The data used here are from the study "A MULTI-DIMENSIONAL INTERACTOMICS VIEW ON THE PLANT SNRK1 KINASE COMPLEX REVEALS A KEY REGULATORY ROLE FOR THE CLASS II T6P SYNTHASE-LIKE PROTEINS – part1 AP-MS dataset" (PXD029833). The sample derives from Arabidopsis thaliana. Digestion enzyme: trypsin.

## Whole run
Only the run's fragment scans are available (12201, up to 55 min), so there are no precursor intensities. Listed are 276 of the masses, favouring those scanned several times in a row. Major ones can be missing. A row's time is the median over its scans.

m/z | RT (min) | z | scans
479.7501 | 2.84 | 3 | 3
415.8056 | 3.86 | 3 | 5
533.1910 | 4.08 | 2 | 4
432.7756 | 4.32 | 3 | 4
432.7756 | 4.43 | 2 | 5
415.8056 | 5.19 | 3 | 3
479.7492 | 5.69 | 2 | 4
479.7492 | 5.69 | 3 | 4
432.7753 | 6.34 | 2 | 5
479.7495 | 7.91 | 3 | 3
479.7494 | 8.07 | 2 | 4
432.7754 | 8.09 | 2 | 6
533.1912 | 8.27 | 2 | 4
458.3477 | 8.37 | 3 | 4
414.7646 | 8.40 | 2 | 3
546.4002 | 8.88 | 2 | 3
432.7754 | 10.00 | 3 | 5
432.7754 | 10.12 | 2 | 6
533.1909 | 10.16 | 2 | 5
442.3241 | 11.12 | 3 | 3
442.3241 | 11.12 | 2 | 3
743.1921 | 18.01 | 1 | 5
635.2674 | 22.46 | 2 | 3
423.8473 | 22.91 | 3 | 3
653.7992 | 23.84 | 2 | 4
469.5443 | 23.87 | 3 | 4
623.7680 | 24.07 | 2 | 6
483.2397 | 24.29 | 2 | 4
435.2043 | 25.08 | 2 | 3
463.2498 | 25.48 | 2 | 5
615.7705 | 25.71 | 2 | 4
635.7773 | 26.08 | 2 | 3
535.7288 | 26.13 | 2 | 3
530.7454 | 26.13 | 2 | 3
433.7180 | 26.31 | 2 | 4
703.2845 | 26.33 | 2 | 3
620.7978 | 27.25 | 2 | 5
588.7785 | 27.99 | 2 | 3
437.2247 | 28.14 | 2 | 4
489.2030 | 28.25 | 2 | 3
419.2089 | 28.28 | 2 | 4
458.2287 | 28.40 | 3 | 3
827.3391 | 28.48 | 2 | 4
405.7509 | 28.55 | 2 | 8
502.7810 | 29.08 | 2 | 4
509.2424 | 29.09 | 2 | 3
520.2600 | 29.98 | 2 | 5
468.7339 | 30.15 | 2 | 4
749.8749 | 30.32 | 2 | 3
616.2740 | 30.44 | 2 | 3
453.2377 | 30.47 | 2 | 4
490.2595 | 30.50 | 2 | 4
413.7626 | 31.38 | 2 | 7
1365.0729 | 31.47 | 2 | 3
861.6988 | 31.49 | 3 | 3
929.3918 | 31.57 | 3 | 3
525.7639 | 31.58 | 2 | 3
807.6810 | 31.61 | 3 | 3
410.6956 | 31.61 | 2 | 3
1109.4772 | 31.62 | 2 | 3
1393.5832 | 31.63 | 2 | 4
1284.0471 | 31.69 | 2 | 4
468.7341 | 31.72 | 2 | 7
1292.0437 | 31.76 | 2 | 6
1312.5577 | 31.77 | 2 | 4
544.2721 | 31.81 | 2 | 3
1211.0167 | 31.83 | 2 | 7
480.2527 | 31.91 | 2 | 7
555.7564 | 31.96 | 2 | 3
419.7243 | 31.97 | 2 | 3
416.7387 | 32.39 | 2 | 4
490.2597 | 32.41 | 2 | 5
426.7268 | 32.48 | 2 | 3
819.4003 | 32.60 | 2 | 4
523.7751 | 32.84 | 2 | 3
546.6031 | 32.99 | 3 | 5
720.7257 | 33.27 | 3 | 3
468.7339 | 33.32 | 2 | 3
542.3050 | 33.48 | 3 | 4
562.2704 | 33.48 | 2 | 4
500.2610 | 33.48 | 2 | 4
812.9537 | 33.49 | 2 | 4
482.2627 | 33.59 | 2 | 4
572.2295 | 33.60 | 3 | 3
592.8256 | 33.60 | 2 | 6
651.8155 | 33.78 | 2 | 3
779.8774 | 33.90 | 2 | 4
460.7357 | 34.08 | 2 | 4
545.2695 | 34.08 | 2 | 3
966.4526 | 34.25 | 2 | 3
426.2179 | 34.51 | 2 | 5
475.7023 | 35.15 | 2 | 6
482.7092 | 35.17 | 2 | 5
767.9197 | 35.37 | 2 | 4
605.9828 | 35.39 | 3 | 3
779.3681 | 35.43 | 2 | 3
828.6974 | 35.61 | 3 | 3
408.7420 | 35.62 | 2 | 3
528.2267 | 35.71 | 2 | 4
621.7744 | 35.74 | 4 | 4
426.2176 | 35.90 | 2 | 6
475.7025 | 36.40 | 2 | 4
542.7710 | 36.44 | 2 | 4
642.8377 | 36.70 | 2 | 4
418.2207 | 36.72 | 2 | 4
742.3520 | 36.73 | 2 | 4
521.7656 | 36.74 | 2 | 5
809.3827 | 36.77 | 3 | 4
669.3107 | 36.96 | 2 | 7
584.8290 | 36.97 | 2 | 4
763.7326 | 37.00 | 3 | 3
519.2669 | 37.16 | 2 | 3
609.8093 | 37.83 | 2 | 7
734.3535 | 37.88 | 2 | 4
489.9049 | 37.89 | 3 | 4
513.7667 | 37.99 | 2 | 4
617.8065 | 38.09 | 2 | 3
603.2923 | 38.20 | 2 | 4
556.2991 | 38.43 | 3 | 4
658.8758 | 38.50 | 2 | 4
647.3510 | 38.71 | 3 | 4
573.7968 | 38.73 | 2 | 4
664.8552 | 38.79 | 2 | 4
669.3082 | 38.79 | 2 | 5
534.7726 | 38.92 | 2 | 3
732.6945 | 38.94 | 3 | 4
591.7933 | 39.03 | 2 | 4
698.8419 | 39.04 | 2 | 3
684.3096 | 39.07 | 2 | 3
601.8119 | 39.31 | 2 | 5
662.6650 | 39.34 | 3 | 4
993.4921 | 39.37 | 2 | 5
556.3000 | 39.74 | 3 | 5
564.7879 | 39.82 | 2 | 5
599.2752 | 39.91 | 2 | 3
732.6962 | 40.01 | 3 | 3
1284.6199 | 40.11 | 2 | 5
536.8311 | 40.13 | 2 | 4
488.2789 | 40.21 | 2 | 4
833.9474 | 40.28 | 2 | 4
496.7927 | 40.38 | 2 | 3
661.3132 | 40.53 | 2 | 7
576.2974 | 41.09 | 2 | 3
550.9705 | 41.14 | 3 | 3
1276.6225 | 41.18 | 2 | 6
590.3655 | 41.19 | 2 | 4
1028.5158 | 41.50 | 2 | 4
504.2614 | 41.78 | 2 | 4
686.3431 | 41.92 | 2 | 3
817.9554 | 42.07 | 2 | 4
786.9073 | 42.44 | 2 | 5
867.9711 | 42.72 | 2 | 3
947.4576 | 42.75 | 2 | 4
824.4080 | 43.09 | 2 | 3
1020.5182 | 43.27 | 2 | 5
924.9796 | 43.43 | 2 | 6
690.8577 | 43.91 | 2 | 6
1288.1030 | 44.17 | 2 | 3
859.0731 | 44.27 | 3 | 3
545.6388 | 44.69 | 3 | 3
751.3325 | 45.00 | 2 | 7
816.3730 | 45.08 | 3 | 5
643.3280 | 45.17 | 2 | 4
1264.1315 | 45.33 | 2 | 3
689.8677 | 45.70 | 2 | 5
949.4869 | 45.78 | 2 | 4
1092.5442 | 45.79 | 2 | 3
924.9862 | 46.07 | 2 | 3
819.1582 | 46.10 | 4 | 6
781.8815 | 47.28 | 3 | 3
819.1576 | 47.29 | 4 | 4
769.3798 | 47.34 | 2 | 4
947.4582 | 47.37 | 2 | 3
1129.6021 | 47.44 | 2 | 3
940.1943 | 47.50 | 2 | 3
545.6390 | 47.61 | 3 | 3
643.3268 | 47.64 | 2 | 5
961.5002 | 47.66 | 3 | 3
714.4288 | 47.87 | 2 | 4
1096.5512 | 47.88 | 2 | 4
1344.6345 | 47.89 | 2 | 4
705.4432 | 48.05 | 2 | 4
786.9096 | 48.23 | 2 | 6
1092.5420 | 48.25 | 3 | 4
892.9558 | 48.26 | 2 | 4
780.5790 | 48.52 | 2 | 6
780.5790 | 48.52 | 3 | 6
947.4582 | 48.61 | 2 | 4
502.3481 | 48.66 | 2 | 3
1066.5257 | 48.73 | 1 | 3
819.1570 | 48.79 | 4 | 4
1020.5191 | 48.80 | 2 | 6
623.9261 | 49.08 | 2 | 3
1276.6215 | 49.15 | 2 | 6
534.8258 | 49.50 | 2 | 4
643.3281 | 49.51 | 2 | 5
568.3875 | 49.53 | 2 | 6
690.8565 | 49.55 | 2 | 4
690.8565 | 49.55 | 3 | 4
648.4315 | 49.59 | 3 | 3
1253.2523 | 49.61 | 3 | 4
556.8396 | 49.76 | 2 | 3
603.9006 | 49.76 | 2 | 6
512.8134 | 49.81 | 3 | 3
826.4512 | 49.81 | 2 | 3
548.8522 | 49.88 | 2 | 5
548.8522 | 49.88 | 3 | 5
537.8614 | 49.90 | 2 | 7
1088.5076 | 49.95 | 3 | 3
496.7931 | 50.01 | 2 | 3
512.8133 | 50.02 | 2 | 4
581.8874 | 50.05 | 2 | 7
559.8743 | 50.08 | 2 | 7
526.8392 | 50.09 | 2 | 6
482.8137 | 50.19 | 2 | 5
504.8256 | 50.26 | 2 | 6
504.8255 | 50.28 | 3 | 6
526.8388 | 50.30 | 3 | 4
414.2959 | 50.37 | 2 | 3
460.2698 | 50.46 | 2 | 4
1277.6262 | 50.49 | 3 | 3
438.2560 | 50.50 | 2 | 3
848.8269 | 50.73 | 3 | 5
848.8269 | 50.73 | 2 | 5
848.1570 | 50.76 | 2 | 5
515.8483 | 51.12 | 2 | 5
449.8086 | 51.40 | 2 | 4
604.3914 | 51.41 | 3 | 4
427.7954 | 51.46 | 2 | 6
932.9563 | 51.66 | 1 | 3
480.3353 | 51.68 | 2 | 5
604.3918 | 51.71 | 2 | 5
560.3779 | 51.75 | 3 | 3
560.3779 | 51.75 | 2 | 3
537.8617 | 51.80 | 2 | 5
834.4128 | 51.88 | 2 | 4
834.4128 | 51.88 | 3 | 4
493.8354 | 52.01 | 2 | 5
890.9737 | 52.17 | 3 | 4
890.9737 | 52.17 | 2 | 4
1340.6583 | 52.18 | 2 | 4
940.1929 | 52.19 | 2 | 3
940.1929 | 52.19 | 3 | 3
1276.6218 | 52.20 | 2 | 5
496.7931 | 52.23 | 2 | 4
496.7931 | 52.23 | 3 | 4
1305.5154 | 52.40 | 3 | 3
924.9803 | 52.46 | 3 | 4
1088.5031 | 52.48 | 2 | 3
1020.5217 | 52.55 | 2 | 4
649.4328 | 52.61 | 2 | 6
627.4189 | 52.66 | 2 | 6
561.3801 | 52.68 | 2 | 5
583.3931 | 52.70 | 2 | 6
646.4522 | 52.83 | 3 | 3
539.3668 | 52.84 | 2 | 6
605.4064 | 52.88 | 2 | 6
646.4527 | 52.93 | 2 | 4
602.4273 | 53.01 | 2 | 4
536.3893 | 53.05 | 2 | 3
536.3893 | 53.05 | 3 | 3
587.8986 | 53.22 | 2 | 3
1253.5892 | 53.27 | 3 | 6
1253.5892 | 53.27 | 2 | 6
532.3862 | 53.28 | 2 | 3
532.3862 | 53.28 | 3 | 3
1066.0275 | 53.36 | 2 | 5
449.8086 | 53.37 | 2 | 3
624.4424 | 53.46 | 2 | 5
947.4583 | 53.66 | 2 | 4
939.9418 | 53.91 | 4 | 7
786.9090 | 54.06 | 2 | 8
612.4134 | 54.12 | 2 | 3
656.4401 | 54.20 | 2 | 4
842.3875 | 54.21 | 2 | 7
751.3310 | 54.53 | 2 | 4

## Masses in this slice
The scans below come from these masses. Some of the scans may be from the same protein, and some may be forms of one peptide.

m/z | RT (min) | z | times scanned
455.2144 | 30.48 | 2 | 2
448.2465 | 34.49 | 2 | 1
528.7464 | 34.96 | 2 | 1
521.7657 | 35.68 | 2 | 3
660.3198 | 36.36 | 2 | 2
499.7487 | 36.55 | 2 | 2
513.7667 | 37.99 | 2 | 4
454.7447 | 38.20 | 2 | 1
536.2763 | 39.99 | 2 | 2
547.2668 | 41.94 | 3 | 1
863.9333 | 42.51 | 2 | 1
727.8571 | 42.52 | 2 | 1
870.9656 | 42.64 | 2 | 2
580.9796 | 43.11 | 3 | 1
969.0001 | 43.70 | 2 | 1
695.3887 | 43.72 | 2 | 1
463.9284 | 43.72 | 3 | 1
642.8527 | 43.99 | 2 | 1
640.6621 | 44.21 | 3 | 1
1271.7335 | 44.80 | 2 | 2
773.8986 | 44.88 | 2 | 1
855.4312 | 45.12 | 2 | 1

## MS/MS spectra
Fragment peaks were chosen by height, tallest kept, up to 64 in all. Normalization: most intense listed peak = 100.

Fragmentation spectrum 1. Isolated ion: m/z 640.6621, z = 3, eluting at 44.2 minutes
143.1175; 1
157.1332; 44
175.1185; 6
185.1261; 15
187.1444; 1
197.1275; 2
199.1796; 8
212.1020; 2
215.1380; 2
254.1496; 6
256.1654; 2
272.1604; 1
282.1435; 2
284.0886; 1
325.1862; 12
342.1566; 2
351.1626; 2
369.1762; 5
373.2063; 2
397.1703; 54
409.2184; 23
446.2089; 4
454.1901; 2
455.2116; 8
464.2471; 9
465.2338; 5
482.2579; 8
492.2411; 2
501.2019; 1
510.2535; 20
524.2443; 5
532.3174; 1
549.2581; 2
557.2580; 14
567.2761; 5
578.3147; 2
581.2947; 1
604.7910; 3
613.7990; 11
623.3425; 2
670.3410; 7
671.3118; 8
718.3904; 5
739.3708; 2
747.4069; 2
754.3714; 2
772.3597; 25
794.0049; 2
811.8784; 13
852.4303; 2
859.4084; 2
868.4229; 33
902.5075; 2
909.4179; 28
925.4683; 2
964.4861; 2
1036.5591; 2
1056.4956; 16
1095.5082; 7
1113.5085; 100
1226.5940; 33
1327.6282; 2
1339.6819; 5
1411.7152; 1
Annotated peaks:
1113.5085  y9
397.1703  int(LN[-17.0265]AD)
157.1332  a2
868.4229  y15^2
1226.5940  y10
909.4179  y7
772.3597  y6
409.2184  y3
1056.4956  y8
185.1261  b2
557.2580  y9^2
811.8784  y14^2
613.7990  y10^2
455.2116  y7^2
671.3118  y5
670.3410  y11^2
175.1185  y1
524.2443  y4
1339.6819  y11
446.2089  y7-H2O^2
604.7910  y10-H2O^2
282.1435  int(LN[-17.0265]A)
342.1566  int(GFH)
754.3714  y13-H2O^2
581.2947  b6
284.0886  int(N[-17.0265]AD)
Possible peptides:
* ALLN[-17.0265]ADLIGFHTFDYAR (confidence 70%)
* anything else (confidence 30%)
Source protein: Alpha,alpha-trehalose-phosphate synthase [UDP-forming] 5 (TPS5, O23617), if the peptide is right

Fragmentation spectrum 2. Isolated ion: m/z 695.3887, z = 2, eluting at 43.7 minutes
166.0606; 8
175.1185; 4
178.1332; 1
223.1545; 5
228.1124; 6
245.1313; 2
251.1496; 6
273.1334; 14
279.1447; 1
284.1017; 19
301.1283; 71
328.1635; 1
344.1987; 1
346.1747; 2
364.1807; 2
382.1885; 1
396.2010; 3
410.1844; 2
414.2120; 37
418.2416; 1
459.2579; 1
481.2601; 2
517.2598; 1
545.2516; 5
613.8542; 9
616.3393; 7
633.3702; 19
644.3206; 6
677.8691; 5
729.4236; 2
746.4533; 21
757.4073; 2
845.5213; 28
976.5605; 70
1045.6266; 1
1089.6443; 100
Annotated peaks:
1089.6443  y9
301.1283  b2
976.5605  y8
414.2120  b3
845.5213  y7
746.4533  y6
633.3702  y5
273.1334  a2
613.8542  y10^2
616.3393  y5-NH3
251.1496  int(HL)
644.3206  b5
545.2516  b4
223.1545  int(HL-CO)
175.1185  y1
396.2010  b3-H2O
481.2601  int(HLMV)
757.4073  b6
245.1313  int(LM)
729.4236  y6-NH3
346.1747  int(PTF)
344.1987  int(LMV)
517.2598  a4
328.1635  int(PTF-H2O)
459.2579  int(LPTF)
382.1885  int(HLM)
418.2416  y3-NH3
Possible peptides:
* YHLMVLPTFLR (confidence 99%)
Source protein: Alpha,alpha-trehalose-phosphate synthase [UDP-forming] 5 (TPS5, O23617) (or a close relative)

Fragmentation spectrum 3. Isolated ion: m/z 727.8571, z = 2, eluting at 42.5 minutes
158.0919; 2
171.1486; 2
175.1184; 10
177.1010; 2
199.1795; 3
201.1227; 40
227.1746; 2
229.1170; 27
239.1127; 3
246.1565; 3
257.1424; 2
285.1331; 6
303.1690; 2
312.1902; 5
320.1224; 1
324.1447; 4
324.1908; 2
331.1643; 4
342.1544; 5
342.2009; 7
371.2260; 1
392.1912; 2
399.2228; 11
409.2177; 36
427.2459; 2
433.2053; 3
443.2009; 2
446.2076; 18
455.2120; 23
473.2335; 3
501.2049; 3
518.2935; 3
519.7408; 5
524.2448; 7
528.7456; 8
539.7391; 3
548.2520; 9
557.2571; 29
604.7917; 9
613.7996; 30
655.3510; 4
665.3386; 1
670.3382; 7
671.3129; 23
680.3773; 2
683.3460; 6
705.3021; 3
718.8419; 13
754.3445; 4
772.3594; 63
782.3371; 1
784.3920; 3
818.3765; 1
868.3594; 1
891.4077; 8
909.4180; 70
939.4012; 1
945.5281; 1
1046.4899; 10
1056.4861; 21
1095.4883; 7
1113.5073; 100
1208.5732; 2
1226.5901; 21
Annotated peaks:
1113.5073  y9
909.4180  y7
772.3594  y6
201.1227  a2
409.2177  y3
613.7996  y10^2
557.2571  y9^2
229.1170  b2
455.2120  y7^2
671.3129  y5
1056.4861  y8
1226.5901  y10
446.2076  y7-H2O^2
718.8419  prec-H2O^2
399.2228  b4
175.1184  y1
1046.4899  b9
604.7917  y10-H2O^2
548.2520  y9-H2O^2
891.4077  y7-H2O
528.7456  y8^2
1095.4883  y9-H2O
670.3382  y11^2
524.2448  y4
342.2009  b3
683.3460  b6
285.1331  int(FH)
519.7408  y8-H2O^2
342.1544  int(GFH)
754.3445  y6-H2O
655.3510  a6
784.3920  b7
239.1127  int(HT)
501.2049  int(HTFD)
199.1795  int(LI-CO)
246.1565  y2
443.2009  int(GFHT)
392.1912  y3-NH3
1208.5732  y10-H2O
227.1746  int(LI)
324.1908  b3-H2O
158.0919  y1-NH3
371.2260  a4
665.3386  b6-H2O
Possible peptides:
* DLIGFHTFDYAR (confidence 99%)
Source protein: Alpha,alpha-trehalose-phosphate synthase [UDP-forming] 5 (TPS5, O23617) (or a close relative)

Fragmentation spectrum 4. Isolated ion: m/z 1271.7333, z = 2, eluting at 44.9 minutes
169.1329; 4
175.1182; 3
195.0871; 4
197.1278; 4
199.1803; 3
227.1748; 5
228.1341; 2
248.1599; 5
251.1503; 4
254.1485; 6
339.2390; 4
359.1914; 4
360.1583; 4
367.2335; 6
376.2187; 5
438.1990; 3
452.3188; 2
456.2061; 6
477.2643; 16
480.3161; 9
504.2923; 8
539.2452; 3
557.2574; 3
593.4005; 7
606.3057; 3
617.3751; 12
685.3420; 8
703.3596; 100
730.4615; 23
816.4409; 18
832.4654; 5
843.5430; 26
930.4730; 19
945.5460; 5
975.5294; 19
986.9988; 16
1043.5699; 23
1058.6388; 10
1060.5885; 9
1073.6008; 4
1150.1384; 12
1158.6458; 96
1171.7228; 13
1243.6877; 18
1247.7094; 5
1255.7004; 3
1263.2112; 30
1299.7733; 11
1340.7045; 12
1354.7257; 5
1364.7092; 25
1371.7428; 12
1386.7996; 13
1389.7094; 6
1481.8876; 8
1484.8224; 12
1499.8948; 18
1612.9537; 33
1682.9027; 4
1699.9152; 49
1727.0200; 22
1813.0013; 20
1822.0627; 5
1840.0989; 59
Annotated peaks:
703.3596  y6
1158.6458  y21^2
1840.0989  b17
1699.9152  y15
1612.9537  b15
1263.2112  prec-NH3^2
843.5430  b8
1043.5699  y9
730.4615  b7
1727.0200  b16
1813.0013  y16
975.5294  y17^2
930.4730  y8
816.4409  y7
1243.6877  y11
1499.8948  b14
477.2643  y4
1171.7228  b11
1386.7996  b13
1150.1384  y21-NH3^2
1484.8224  y13
1371.7428  y12
617.3751  int(PVGIHI)
1299.7733  b12
1058.6388  b10
480.3161  b5
1060.5885  y19^2
504.2923  int(PVGIH)
685.3420  y6-H2O
1481.8876  b14-H2O
593.4005  b6
367.2335  int(LPVG)
456.2061  int(PETQ)
254.1485  int(PVG)
227.1748  b2
376.2187  y3
248.1599  y2
1354.7257  y12-NH3
1682.9027  y15-NH3
169.1329  int(PV-CO)
197.1278  int(PV)
251.1503  int(IH)
359.1914  y3-NH3
557.2574  int(PETQT)
199.1803  a2
606.3057  y5
228.1341  int(LN)
452.3188  a5
Possible peptides:
* ILPVGIHISQLQSILNLPETQTK (confidence 99%)
Source protein: Alpha,alpha-trehalose-phosphate synthase [UDP-forming] 5 (TPS5, O23617)

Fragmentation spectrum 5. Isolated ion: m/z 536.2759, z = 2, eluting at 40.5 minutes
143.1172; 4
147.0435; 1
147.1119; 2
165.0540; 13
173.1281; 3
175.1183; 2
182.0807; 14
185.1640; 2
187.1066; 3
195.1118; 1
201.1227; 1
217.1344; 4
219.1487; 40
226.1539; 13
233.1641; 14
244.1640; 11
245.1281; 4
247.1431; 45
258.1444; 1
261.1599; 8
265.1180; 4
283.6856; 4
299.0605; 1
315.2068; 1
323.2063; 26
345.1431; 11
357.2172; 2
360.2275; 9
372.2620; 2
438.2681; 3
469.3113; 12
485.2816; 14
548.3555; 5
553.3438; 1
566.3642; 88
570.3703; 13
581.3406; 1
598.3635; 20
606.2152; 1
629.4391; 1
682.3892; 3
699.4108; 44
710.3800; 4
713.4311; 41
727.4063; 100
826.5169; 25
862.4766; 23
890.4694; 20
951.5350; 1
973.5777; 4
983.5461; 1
Annotated peaks:
727.4063  b7
699.4108  a7
862.4766  a8
890.4694  b8
598.3635  b6
182.0807  y1
485.2816  b5
570.3703  a6
345.1431  y2
710.3800  b7-NH3
581.3406  b6-NH3
Possible peptides:
* RGTIGLEYY (confidence 98%)
Source protein: Alpha,alpha-trehalose-phosphate synthase [UDP-forming] 5 (TPS5, O23617)

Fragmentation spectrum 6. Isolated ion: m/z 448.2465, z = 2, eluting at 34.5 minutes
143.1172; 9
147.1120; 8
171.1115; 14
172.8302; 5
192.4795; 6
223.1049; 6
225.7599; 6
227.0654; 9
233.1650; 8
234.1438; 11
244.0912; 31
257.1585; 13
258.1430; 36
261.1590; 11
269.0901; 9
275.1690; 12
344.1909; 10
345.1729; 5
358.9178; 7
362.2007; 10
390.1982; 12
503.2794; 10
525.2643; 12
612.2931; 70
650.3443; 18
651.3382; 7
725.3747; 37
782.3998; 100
Annotated peaks:
782.3998  y7
612.2931  y5
725.3747  y6
258.1430  int(GLS)
171.1115  b2
525.2643  y4
234.1438  y2
362.2007  y3
344.1909  y3-H2O
143.1172  a2
147.1120  y1
345.1729  y3-NH3
Possible peptides:
* LGLSYQSK (confidence 99%)
Source protein: Alpha,alpha-trehalose-phosphate synthase [UDP-forming] 5 (TPS5, O23617)

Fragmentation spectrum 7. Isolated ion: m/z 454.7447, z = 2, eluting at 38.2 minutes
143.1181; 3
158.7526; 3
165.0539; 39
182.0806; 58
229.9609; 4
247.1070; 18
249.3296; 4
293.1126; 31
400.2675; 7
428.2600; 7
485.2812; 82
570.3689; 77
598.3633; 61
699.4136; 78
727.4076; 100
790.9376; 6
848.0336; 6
Compared with scan 5, the neutral mass is about 163.06 Da lighter. Recurring here: scan 5's b5, b6, b7 and y1.
Annotated peaks:
727.4076  b7
485.2812  b5
699.4136  a7
570.3689  a6
598.3633  b6
182.0806  y1
293.1126  y2-H2O
428.2600  b4
400.2675  a4
Possible peptides:
* RGTIGLEY (confidence 99%)
Source protein: Alpha,alpha-trehalose-phosphate synthase [UDP-forming] 5 (TPS5, O23617)

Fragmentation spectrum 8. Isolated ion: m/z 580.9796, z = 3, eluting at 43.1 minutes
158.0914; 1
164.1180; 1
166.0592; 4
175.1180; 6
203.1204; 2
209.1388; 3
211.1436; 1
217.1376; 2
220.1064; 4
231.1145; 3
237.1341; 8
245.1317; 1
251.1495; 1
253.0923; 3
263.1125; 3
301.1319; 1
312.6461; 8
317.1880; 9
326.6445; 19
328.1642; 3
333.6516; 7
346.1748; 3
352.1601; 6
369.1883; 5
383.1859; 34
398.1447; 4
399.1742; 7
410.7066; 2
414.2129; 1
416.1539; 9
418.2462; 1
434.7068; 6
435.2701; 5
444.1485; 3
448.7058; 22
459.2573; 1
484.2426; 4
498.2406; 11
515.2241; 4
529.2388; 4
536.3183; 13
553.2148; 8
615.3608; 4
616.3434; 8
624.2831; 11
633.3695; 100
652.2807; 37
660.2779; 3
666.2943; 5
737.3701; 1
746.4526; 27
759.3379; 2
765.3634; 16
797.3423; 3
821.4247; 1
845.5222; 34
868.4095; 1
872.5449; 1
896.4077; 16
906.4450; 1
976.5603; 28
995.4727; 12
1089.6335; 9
Compared with scan 2, this peptide measures about 351.15 Da heavier. Recurring here: scan 2's y1, y5, y6, y7 and y8. Moved by the same mass: that scan's b2 to 652.2807 (b5 here), b3 to 765.3634 (b6 here), b4 to 896.4077 (b7 here), b5 to 995.4727 (b8 here).
Annotated peaks:
633.3695  y5
652.2807  b5
383.1859  b6^2
845.5222  y7
976.5603  y8
746.4526  y6
448.7058  b7^2
326.6445  b5^2
896.4077  b7
765.3634  b6
536.3183  y4
995.4727  b8
624.2831  a5
498.2406  b8^2
416.1539  int(HDY)
317.1880  y5^2
237.1341  b2
616.3434  y5-NH3
553.2148  int(HDYH)
175.1180  y1
352.1601  b3
435.2701  y3
515.2241  b4
529.2388  int(DYHL)
615.3608  y5-H2O
328.1642  int(PTF-H2O)
346.1748  int(PTF)
253.0923  int(HD)
209.1388  a2
231.1145  int(MV)
203.1204  int(MV-CO)
217.1376  int(LM-CO)
737.3701  a6
414.2129  int(YHL)
821.4247  y13^2
211.1436  int(LP)
868.4095  a7
418.2462  y3-NH3
245.1317  int(LM)
158.0914  y1-NH3
459.2573  int(LPTF)
251.1495  int(HL)
Possible peptides:
* VHDYHLMVLPTFLR (confidence 99%)
Source protein: Alpha,alpha-trehalose-phosphate synthase [UDP-forming] 5 (TPS5, O23617)

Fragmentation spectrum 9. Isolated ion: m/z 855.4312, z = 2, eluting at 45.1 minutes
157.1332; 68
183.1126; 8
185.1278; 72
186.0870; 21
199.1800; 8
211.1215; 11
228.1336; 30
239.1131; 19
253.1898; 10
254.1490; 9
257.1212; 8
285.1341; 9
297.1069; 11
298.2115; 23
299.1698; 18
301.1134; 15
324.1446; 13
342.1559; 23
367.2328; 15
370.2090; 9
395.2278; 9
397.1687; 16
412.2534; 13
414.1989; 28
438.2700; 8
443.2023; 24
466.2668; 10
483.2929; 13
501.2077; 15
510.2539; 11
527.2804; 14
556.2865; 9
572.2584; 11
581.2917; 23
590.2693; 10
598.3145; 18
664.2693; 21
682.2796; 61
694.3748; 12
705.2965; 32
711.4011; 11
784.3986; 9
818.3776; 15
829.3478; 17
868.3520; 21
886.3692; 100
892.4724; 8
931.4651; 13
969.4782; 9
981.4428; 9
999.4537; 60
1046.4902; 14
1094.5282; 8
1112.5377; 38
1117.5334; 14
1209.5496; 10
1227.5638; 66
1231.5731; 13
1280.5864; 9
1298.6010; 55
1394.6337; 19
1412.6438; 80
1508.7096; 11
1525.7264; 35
Annotated peaks:
886.3692  y7
1412.6438  y12
185.1278  b2
157.1332  a2
1227.5638  y10
682.2796  y5
999.4537  y8
1298.6010  y11
1112.5377  y9
1525.7264  y13
228.1336  int(LN)
414.1989  int(LNAD)
443.2023  int(GFHT)
342.1559  int(GFH)
581.2917  b6-NH3
298.2115  b3
868.3520  y7-H2O
186.0870  int(NA)
664.2693  y5-H2O
1394.6337  y12-H2O
239.1131  int(HT)
299.1698  int(LNA)
598.3145  b6
829.3478  y6
301.1134  int(NAD)
501.2077  int(HTFD)
412.2534  b4
483.2929  b5
694.3748  b7-NH3
297.1069  y2
711.4011  b7
1508.7096  y13-NH3
466.2668  b5-NH3
1209.5496  y10-H2O
1280.5864  y11-H2O
285.1341  int(FH)
981.4428  y8-H2O
395.2278  b4-NH3
1094.5282  y9-H2O
Possible peptides:
* ALLNADLIGFHTFDY (confidence 99%)
Source protein: Alpha,alpha-trehalose-phosphate synthase [UDP-forming] 5 (TPS5, O23617)

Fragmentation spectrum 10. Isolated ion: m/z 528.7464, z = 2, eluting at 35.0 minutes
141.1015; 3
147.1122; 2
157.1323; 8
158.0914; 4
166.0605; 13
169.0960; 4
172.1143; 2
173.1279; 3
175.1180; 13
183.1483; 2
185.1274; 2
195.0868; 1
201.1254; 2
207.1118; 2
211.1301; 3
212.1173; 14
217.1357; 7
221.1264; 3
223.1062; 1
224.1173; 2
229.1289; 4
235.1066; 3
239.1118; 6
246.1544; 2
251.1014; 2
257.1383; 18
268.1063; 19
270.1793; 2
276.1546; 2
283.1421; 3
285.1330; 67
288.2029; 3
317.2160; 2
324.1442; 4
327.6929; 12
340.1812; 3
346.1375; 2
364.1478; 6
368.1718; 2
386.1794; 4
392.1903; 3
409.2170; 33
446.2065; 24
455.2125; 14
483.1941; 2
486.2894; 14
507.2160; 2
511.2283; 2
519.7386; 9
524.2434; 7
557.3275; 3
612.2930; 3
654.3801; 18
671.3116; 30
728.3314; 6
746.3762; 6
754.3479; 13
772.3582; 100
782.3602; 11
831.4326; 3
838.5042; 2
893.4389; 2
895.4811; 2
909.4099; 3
Relative to scan 3, this peptide measures about 398.22 Da lighter. The peaks in common include scan 3's y1, y2, y3, y4, y5, y6, y7 and y7^2. Moved by the same mass: scan 3's b6 to 285.1330 (b2 here), b7 to 386.1794 (b3 here).
Annotated peaks:
772.3582  y6
285.1330  b2
409.2170  y3
671.3116  y5
446.2065  y7-H2O^2
257.1383  a2
455.2125  y7^2
175.1180  y1
754.3479  y6-H2O
519.7386  prec-H2O^2
524.2434  y4
239.1118  int(HT)
364.1478  int(TFD)
386.1794  b3
229.1289  y2-NH3
158.0914  y1-NH3
392.1903  y3-NH3
909.4099  y7
235.1066  int(YA)
368.1718  b3-H2O
246.1544  y2
346.1375  int(TFD-H2O)
207.1118  int(YA-CO)
507.2160  y4-NH3
Possible peptides:
* FHTFDYAR (confidence 99%)
Source protein: Alpha,alpha-trehalose-phosphate synthase [UDP-forming] 5 (TPS5, O23617) (or a close relative)

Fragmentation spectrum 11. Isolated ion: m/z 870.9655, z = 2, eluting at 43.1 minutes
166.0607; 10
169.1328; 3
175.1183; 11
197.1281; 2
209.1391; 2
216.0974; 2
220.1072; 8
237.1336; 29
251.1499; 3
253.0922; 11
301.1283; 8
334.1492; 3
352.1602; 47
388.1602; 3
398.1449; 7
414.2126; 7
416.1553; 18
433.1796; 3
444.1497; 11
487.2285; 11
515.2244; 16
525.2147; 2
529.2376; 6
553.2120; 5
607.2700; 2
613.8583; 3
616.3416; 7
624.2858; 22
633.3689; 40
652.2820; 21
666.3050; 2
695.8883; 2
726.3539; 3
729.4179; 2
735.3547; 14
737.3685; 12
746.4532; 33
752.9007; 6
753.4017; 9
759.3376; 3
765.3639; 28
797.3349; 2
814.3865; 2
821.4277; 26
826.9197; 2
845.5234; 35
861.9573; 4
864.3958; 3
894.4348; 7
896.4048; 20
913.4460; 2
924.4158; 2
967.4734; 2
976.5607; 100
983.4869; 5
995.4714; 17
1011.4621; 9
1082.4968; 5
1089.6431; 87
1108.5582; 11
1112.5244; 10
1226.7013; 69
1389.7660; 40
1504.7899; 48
The same neutral mass as scan 8, in a different charge state and at about the same time. The peaks in common include scan 8's b7, b8, y1, y5, y6, y7, y8 and y13^2.
Annotated peaks:
976.5607  y8
1089.6431  y9
1226.7013  y10
1504.7899  y12
352.1602  b3
1389.7660  y11
633.3689  y5
845.5234  y7
746.4532  y6
237.1336  b2
765.3639  b6
821.4277  y13^2
624.2858  a5
652.2820  b5
896.4048  b7
416.1553  int(HDY)
995.4714  b8
515.2244  b4
737.3685  a6
175.1183  y1
487.2285  a4
253.0922  int(HD)
1108.5582  b9
753.4017  y12^2 isotope
301.1283  int(YH)
414.2126  int(YHL)
616.3416  y5-NH3
529.2376  int(DYHL)
752.9007  y12^2
553.2120  int(HDYH)
861.9573  prec-H2O^2
613.8583  y10^2
251.1499  int(HL)
334.1492  b3-H2O
209.1391  a2
967.4734  a8
Possible peptides:
* VHDYHLMVLPTFLR (confidence 99%)
Source protein: Alpha,alpha-trehalose-phosphate synthase [UDP-forming] 5 (TPS5, O23617)

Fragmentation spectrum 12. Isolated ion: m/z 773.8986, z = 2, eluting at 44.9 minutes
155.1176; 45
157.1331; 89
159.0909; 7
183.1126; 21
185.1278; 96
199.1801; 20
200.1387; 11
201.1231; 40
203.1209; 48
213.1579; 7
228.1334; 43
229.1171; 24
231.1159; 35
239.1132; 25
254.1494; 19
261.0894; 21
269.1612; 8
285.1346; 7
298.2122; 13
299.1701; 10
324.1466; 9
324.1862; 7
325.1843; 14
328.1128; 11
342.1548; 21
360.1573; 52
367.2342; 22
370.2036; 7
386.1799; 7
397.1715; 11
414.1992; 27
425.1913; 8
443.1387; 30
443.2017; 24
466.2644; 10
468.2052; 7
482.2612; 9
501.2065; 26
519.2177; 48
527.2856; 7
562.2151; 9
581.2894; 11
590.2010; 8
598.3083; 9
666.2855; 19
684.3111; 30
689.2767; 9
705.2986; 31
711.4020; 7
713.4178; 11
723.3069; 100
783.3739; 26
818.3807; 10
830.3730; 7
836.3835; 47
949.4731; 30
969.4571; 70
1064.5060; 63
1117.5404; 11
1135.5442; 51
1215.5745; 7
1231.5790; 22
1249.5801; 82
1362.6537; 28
Against scan 9, this peptide measures about 163.07 Da lighter. Shared peaks include scan 9's b2, b3 and b7. Shifted by that mass: that scan's y5 to 519.2177 (y4 here), y6 to 666.2855 (y5 here), y7 to 723.3069 (y6 here), y8 to 836.3835 (y7 here), y9 to 949.4731 (y8 here).
Annotated peaks:
723.3069  y6
185.1278  b2
157.1331  a2
1249.5801  y11
1064.5060  y9
1135.5442  y10
519.2177  y4
836.3835  y7
228.1334  int(LN)
201.1231  int(DL-CO)
705.2986  y6-H2O
949.4731  y8
1362.6537  y12
414.1992  int(LNAD)
501.2065  y4-H2O
239.1132  int(HT)
443.2017  int(GFHT)
229.1171  int(DL)
1231.5790  y11-H2O
342.1548  int(GFH)
666.2855  y5
298.2122  b3
581.2894  b6-NH3
200.1387  int(LN-CO)
466.2644  b5-NH3
299.1701  int(LNA)
818.3807  y7-H2O
711.4020  b7
285.1346  int(FH)
386.1799  int(FHT)
Possible peptides:
* ALLNADLIGFHTFD (confidence 99%)
Source protein: Alpha,alpha-trehalose-phosphate synthase [UDP-forming] 5 (TPS5, O23617)

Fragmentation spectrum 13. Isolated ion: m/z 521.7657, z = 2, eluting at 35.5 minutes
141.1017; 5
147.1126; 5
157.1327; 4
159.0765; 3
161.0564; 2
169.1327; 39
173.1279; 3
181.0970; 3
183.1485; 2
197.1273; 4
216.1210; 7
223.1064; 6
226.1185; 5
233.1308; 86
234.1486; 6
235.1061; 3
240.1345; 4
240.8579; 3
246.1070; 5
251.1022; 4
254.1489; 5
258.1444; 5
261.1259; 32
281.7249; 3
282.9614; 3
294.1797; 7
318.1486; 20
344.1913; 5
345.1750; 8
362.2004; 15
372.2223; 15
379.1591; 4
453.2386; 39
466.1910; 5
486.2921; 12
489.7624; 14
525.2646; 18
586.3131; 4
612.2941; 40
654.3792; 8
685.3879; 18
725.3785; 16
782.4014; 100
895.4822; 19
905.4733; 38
Relative to scan 6, the neutral mass is about 147.04 Da heavier. The peaks in common include that scan's y1, y2, y3, y4, y5, y6 and y7. Shifted by that mass: that scan's b2 to 318.1486 (b3 here).
Annotated peaks:
782.4014  y7
233.1308  a2
612.2941  y5
261.1259  b2
318.1486  b3
895.4822  y8
525.2646  y4
725.3785  y6
362.2004  y3
489.7624  prec-CH4SO^2
345.1750  y3-NH3
223.1064  int(SY-CO)
234.1486  y2
147.1126  y1
258.1444  int(GLS)
344.1913  y3-H2O
254.1489  b3-CH4SO
466.1910  int(SYQS)
379.1591  int(SYQ)
197.1273  b2-CH4SO
251.1022  int(SY)
240.1345  int(GLS-H2O)
Possible peptides:
* M[+15.9949]LGLSYQSK (confidence 99%)
Source protein: Alpha,alpha-trehalose-phosphate synthase [UDP-forming] 5 (TPS5, O23617)

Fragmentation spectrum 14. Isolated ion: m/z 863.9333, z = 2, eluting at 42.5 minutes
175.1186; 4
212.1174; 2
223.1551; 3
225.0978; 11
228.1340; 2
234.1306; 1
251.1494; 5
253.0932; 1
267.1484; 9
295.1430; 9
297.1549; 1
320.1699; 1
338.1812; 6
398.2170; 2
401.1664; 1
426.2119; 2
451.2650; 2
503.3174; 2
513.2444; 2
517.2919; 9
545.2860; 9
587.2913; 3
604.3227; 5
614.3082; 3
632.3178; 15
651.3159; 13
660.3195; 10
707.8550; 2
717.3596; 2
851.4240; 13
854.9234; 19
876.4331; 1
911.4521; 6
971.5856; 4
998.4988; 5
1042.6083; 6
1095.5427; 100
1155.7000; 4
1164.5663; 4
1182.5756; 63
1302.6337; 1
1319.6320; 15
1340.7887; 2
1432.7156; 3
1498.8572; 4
Annotated peaks:
1095.5427  y9
1182.5756  y10
854.9234  prec-H2O^2
632.3178  b5
1319.6320  y11
851.4240  y7
651.3159  y11-H2O^2
225.0978  int(HS)
660.3195  y11^2
517.2919  a4
267.1484  a2
295.1430  b2
545.2860  b4
338.1812  y2
251.1494  int(LH)
604.3227  a5
998.4988  y8
1164.5663  y10-H2O
175.1186  y1
223.1551  int(LH-CO)
1432.7156  y12
614.3082  b5-H2O
451.2650  y3
398.2170  int(FLH)
707.8550  y12-H2O^2
426.2119  y7^2
320.1699  y2-H2O
401.1664  int(PSSE)
876.4331  b7
Possible peptides:
* FFLHSPFPSSEIYR (confidence 99%)
Source protein: Alpha,alpha-trehalose-phosphate synthase [UDP-forming] 5 (TPS5, O23617) (or a close relative)

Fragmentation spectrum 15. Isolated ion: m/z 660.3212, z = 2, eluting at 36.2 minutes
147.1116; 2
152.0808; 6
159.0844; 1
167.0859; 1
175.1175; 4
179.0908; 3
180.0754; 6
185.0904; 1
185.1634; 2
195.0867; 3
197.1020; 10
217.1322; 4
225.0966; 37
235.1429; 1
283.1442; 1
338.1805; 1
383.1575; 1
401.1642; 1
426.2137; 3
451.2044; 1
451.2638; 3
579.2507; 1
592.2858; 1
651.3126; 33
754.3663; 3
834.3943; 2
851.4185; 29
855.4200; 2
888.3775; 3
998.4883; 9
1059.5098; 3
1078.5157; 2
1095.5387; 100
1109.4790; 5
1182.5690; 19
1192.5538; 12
Relative to scan 14, the neutral mass is about 407.22 Da lighter. Shared peaks include that scan's y1, y2, y3, y7, y7^2, y8, y9 and y10. Shifted by that mass: scan 14's b5 to 225.0966 (b2 here).
Annotated peaks:
1095.5387  y9
225.0966  b2
651.3126  prec-H2O^2
851.4185  y7
1182.5690  y10
197.1020  a2
998.4883  y8
175.1175  y1
426.2137  y7^2
754.3663  y6
451.2638  y3
1078.5157  y9-NH3
834.3943  y7-NH3
401.1642  int(PSSE)
451.2044  b4-H2O
185.0904  int(SP)
338.1805  y2
Possible peptides:
* HSPFPSSEIYR (confidence 99%)
Source protein: Alpha,alpha-trehalose-phosphate synthase [UDP-forming] 5 (TPS5, O23617) (or a close relative)

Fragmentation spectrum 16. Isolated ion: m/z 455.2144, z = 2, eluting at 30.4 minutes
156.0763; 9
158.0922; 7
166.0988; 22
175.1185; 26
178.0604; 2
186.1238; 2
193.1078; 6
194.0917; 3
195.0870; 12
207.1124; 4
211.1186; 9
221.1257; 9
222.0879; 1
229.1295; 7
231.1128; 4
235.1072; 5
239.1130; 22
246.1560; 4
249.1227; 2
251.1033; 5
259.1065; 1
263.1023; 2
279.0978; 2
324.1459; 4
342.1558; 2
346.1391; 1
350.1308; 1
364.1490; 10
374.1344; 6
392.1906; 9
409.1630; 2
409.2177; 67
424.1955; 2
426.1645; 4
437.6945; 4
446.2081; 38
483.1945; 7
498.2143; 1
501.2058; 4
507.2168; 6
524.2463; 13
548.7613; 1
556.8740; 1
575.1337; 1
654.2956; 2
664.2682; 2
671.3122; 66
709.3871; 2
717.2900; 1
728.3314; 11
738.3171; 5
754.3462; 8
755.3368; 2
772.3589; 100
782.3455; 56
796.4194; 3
Relative to scan 10, the neutral mass is about 147.06 Da lighter. Shared peaks include scan 10's y1, y2, y3, y4, y5 and y6. Shifted by that mass: that scan's b3 to 239.1130 (b2 here).
Annotated peaks:
772.3589  y6
409.2177  y3
671.3122  y5
446.2081  prec-H2O^2
175.1185  y1
239.1130  b2
524.2463  y4
364.1490  int(TFD)
392.1906  y3-NH3
211.1186  a2
221.1257  int(TF-CO)
754.3462  y6-H2O
483.1945  b4-H2O
158.0922  y1-NH3
229.1295  y2-NH3
507.2168  y4-NH3
235.1072  int(YA)
251.1033  b4^2
501.2058  b4
426.1645  int(FDY)
246.1560  y2
231.1128  int(TF-H2O)
207.1124  int(YA-CO)
249.1227  int(TF)
664.2682  b5
263.1023  int(FD)
755.3368  y6-NH3
279.0978  int(DY)
350.1308  int(DYA)
717.2900  b6-H2O
346.1391  int(TFD-H2O)
Possible peptides:
* HTFDYAR (confidence 99%)
Source protein: Alpha,alpha-trehalose-phosphate synthase [UDP-forming] 5 (TPS5, O23617) (or a close relative)

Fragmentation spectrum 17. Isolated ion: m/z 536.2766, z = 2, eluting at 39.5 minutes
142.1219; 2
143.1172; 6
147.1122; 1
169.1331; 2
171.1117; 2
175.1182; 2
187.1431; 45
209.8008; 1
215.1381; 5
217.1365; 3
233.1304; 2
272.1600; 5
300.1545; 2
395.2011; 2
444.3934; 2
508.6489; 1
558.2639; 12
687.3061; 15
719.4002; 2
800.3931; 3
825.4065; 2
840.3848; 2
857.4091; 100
Annotated peaks:
857.4091  y7
187.1431  a2
687.3061  y5
558.2639  y4
143.1172  int(IG-CO)
272.1600  b3
215.1381  b2
800.3931  y6
171.1117  int(IG)
300.1545  int(GLE)
840.3848  y7-NH3
175.1182  y1
395.2011  y3
Possible peptides:
* TIGLEYYGR (confidence 99%)
Source protein: Alpha,alpha-trehalose-phosphate synthase [UDP-forming] 5 (TPS5, O23617)

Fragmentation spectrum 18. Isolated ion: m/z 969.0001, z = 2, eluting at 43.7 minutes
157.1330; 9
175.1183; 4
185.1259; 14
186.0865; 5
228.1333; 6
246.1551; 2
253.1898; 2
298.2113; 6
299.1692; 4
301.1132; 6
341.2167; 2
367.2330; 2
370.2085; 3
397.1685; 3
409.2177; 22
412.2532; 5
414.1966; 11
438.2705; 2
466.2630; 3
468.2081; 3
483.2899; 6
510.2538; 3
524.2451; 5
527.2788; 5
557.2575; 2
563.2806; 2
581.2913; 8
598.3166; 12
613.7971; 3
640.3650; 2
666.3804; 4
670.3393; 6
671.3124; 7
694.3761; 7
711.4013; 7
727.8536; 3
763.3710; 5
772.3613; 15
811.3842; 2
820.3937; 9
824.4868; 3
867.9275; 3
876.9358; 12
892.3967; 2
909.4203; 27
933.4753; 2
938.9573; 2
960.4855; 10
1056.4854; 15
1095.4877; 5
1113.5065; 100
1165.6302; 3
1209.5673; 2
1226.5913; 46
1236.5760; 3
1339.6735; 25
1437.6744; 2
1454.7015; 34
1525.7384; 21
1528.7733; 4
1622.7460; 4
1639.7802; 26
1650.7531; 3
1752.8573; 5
Relative to scan 9, the neutral mass is about 227.14 Da heavier. Shared peaks include scan 9's b2, b3, b4, b5, b6 and b7. Moved by the same mass: that scan's y2 to 524.2451 (y4 here), y5 to 909.4203 (y7 here), y6 to 1056.4854 (y8 here), y7 to 1113.5065 (y9 here), y8 to 1226.5913 (y10 here).
Annotated peaks:
1113.5065  y9
1226.5913  y10
1454.7015  y12
909.4203  y7
1639.7802  y14
1339.6735  y11
409.2177  y3
1525.7384  y13
1056.4854  y8
772.3613  y6
185.1259  b2
598.3166  b6
876.9358  y15^2
414.1966  int(LNAD)
960.4855  prec-NH3^2
820.3937  y14^2
157.1330  a2
581.2913  b6-NH3
671.3124  y5
711.4013  b7
694.3761  b7-NH3
298.2113  b3
228.1333  int(LN)
483.2899  b5
301.1132  int(NAD)
670.3393  y11^2
1752.8573  y15
524.2451  y4
186.0865  int(NA)
412.2532  b4
763.3710  y13^2
1095.4877  y9-H2O
1528.7733  b14
175.1183  y1
1622.7460  y14-NH3
299.1692  int(LNA)
613.7971  y10^2
727.8536  y12^2
466.2630  b5-NH3
867.9275  y15-H2O^2
824.4868  b8
1165.6302  b11
1437.6744  y12-NH3
246.1551  y2
557.2575  y9^2
811.3842  y14-H2O^2
1209.5673  y10-NH3
892.3967  y7-NH3
933.4753  y16^2
341.2167  int(LLN)
Possible peptides:
* ALLNADLIGFHTFDYAR (confidence 99%)
Source protein: Alpha,alpha-trehalose-phosphate synthase [UDP-forming] 5 (TPS5, O23617)

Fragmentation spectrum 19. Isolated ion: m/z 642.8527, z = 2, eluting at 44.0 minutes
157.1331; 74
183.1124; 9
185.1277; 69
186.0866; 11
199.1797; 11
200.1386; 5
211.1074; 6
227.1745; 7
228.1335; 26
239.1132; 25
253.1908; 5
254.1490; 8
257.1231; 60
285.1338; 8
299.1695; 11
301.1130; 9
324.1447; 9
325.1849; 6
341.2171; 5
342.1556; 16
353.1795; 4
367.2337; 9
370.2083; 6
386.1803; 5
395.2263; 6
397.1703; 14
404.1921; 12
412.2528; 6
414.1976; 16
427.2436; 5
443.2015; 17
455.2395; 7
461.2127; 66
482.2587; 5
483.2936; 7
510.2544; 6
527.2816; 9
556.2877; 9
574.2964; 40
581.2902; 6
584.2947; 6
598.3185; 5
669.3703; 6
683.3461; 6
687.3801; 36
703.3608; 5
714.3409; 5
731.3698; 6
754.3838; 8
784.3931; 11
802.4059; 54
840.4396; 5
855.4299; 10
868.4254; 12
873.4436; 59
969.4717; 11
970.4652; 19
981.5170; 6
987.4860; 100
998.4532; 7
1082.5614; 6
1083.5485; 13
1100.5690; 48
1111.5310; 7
Compared with scan 12, the neutral mass is about 262.09 Da lighter. Shared peaks include scan 12's b2. Moved by the same mass: that scan's y4 to 257.1231 (y2 here), y5 to 404.1921 (y3 here), y6 to 461.2127 (y4 here), y7 to 574.2964 (y5 here), y8 to 687.3801 (y6 here).
Annotated peaks:
987.4860  y9
157.1331  a2
185.1277  b2
461.2127  y4
257.1231  y2
873.4436  y8
802.4059  y7
1100.5690  y10
574.2964  y5
687.3801  y6
228.1335  int(LN)
239.1132  y2-H2O
970.4652  y9-NH3
443.2015  y4-H2O
342.1556  int(GFH)
414.1976  int(LNAD)
1083.5485  y10-NH3
404.1921  y3
784.3931  y7-H2O
969.4717  y9-H2O
299.1695  int(LNA)
199.1797  int(LL-CO)
186.0866  int(NA)
855.4299  y8-H2O
556.2877  y5-H2O
301.1130  int(NAD)
285.1338  int(FH)
227.1745  int(LL)
455.2395  int(IGFH)
483.2936  b5
669.3703  y6-H2O
1082.5614  y10-H2O
412.2528  b4
395.2263  b4-NH3
581.2902  b6-NH3
200.1386  int(LN-CO)
386.1803  y3-H2O
598.3185  b6
341.2171  int(LLN)
Possible peptides:
* ALLNADLIGFHT (confidence 99%)
Source protein: Alpha,alpha-trehalose-phosphate synthase [UDP-forming] 5 (TPS5, O23617)

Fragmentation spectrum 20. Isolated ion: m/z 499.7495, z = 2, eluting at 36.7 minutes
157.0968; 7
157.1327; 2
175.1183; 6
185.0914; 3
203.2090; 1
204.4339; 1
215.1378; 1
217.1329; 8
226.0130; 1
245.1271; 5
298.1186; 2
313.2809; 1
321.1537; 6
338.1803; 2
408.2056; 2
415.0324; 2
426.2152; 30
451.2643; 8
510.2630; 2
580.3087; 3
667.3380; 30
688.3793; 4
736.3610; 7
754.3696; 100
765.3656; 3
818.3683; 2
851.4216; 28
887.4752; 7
Compared with scan 15, this peptide measures about 321.14 Da lighter. Recurring here: scan 15's y1, y2, y3, y6, y7 and y7^2.
Annotated peaks:
754.3696  y6
426.2152  y7^2
667.3380  y5
851.4216  y7
217.1329  a2
451.2643  y3
736.3610  y6-H2O
157.0968  int(PS-CO)
321.1537  y2-NH3
175.1183  y1
245.1271  b2
580.3087  y4
185.0914  int(PS)
338.1803  y2
Possible peptides:
* FPSSEIYR (confidence 99%)
Source protein: Alpha,alpha-trehalose-phosphate synthase [UDP-forming] 5 (TPS5, O23617) (or a close relative)

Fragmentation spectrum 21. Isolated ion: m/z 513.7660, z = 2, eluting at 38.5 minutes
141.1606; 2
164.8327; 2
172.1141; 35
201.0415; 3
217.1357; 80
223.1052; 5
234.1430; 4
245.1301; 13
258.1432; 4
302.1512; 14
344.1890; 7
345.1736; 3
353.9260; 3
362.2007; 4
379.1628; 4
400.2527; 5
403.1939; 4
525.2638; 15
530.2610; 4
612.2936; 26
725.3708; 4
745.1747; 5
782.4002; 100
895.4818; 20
Relative to scan 13, the neutral mass is about 16.00 Da lighter. Recurring here: that scan's y2, y3, y4, y5, y6, y7 and y8. Moved by the same mass: that scan's b2 to 245.1301, b3 to 302.1512.
Annotated peaks:
782.4002  y7
217.1357  a2
612.2936  y5
895.4818  y8
525.2638  y4
302.1512  b3
245.1301  b2
344.1890  y3-H2O
725.3708  y6
234.1430  y2
362.2007  y3
258.1432  int(GLS)
345.1736  y3-NH3
Possible peptides:
* MLGLSYQSK (confidence 99%)
Source protein: Alpha,alpha-trehalose-phosphate synthase [UDP-forming] 5 (TPS5, O23617)

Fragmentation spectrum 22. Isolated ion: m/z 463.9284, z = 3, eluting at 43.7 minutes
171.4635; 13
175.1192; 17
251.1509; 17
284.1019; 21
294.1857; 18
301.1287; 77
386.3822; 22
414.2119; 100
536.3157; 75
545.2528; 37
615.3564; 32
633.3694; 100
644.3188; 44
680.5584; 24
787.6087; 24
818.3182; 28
The same neutral mass as scan 2, in a different charge state and at about the same time. Recurring here: that scan's b2, b3, b4, b5, y1 and y5.
Annotated peaks:
633.3694  y5
414.2119  b3
301.1287  b2
536.3157  y4
644.3188  b5
545.2528  b4
615.3564  y5-H2O
175.1192  y1
251.1509  int(HL)
Possible peptides:
* YHLMVLPTFLR (confidence 99%)
Source protein: Alpha,alpha-trehalose-phosphate synthase [UDP-forming] 5 (TPS5, O23617) (or a close relative)

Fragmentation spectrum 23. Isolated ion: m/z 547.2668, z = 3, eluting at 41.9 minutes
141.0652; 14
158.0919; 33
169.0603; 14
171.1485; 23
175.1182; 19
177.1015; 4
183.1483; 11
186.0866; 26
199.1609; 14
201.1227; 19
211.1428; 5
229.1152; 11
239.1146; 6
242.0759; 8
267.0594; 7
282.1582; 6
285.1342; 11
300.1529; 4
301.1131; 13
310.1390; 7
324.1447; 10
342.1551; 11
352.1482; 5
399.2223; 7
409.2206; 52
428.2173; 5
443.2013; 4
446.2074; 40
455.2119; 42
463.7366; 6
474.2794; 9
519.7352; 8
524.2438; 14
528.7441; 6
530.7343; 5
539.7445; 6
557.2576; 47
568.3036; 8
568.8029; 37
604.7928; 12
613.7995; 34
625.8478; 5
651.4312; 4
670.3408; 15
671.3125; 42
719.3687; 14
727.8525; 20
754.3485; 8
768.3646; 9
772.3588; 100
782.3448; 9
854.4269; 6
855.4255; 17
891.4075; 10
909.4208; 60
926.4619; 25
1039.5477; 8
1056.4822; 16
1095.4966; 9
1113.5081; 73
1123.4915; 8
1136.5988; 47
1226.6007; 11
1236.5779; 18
Relative to scan 3, the neutral mass is about 185.08 Da heavier. Recurring here: scan 3's y7^2, y8, y8^2, y9, y9^2, y10, y10^2 and y11^2.
Annotated peaks:
772.3588  y6
1113.5081  y9
909.4208  y7
409.2206  y3
557.2576  y9^2
671.3125  y5
455.2119  y7^2
446.2074  y7-H2O^2
613.7995  y10^2
158.0919  a2
186.0866  b2
727.8525  y12^2
201.1227  int(DL-CO)
175.1182  y1
1056.4822  y8
670.3408  y11^2
524.2438  y4
169.0603  b2-NH3
301.1131  b3
604.7928  y10-H2O^2
342.1551  int(GFH)
229.1152  int(DL)
285.1342  int(FH)
1226.6007  y10
891.4075  y7-H2O
1095.4966  y9-H2O
754.3485  y6-H2O
399.2223  int(DLIG)
528.7441  y8^2
239.1146  int(HT)
443.2013  int(GFHT)
300.1529  int(ADL)
Possible peptides:
* NADLIGFHTFDYAR (confidence 99%)
Source protein: Alpha,alpha-trehalose-phosphate synthase [UDP-forming] 5 (TPS5, O23617)

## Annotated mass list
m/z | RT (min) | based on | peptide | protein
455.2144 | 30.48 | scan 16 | HTFDYAR | TPS5 (or a close relative)
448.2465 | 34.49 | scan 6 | LGLSYQSK | TPS5
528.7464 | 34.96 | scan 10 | FHTFDYAR | TPS5 (or a close relative)
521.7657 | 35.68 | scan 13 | M[+15.9949]LGLSYQSK | TPS5
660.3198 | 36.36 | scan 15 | HSPFPSSEIYR | TPS5 (or a close relative)
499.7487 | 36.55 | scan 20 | FPSSEIYR | TPS5 (or a close relative)
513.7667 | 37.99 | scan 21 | MLGLSYQSK | TPS5
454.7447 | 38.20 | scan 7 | RGTIGLEY | TPS5
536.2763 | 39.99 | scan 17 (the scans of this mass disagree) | TIGLEYYGR | TPS5
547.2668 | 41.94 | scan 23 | NADLIGFHTFDYAR | TPS5
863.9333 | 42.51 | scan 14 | FFLHSPFPSSEIYR | TPS5 (or a close relative)
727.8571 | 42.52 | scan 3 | DLIGFHTFDYAR | TPS5 (or a close relative)
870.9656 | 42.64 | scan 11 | VHDYHLMVLPTFLR | TPS5
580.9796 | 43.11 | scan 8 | VHDYHLMVLPTFLR | TPS5
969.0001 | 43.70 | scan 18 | ALLNADLIGFHTFDYAR | TPS5
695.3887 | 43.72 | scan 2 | YHLMVLPTFLR | TPS5 (or a close relative)
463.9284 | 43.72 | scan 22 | YHLMVLPTFLR | TPS5 (or a close relative)
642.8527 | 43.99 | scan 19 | ALLNADLIGFHT | TPS5
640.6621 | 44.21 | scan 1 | ALLN[-17.0265]ADLIGFHTFDYAR (uncertain) | TPS5, if the peptide is right
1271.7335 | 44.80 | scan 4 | ILPVGIHISQLQSILNLPETQTK | TPS5
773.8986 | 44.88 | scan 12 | ALLNADLIGFHTFD | TPS5
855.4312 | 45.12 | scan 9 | ALLNADLIGFHTFDY | TPS5

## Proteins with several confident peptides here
- Scans 2, 3, 4, 5, 6, 7, 8, 9, 10, 11, 12, 13, 14, 15, 16, 17, 18, 19, 20, 21, 22 and 23: 19 peptides of Alpha,alpha-trehalose-phosphate synthase [UDP-forming] 5 (TPS5, O23617). These scans cover residues 204-217, 227-240, 251-267, 276-295 and 301-323 of its 862 residues. 7 of the peptides could also come from a close relative. Scan 1 may belong here too.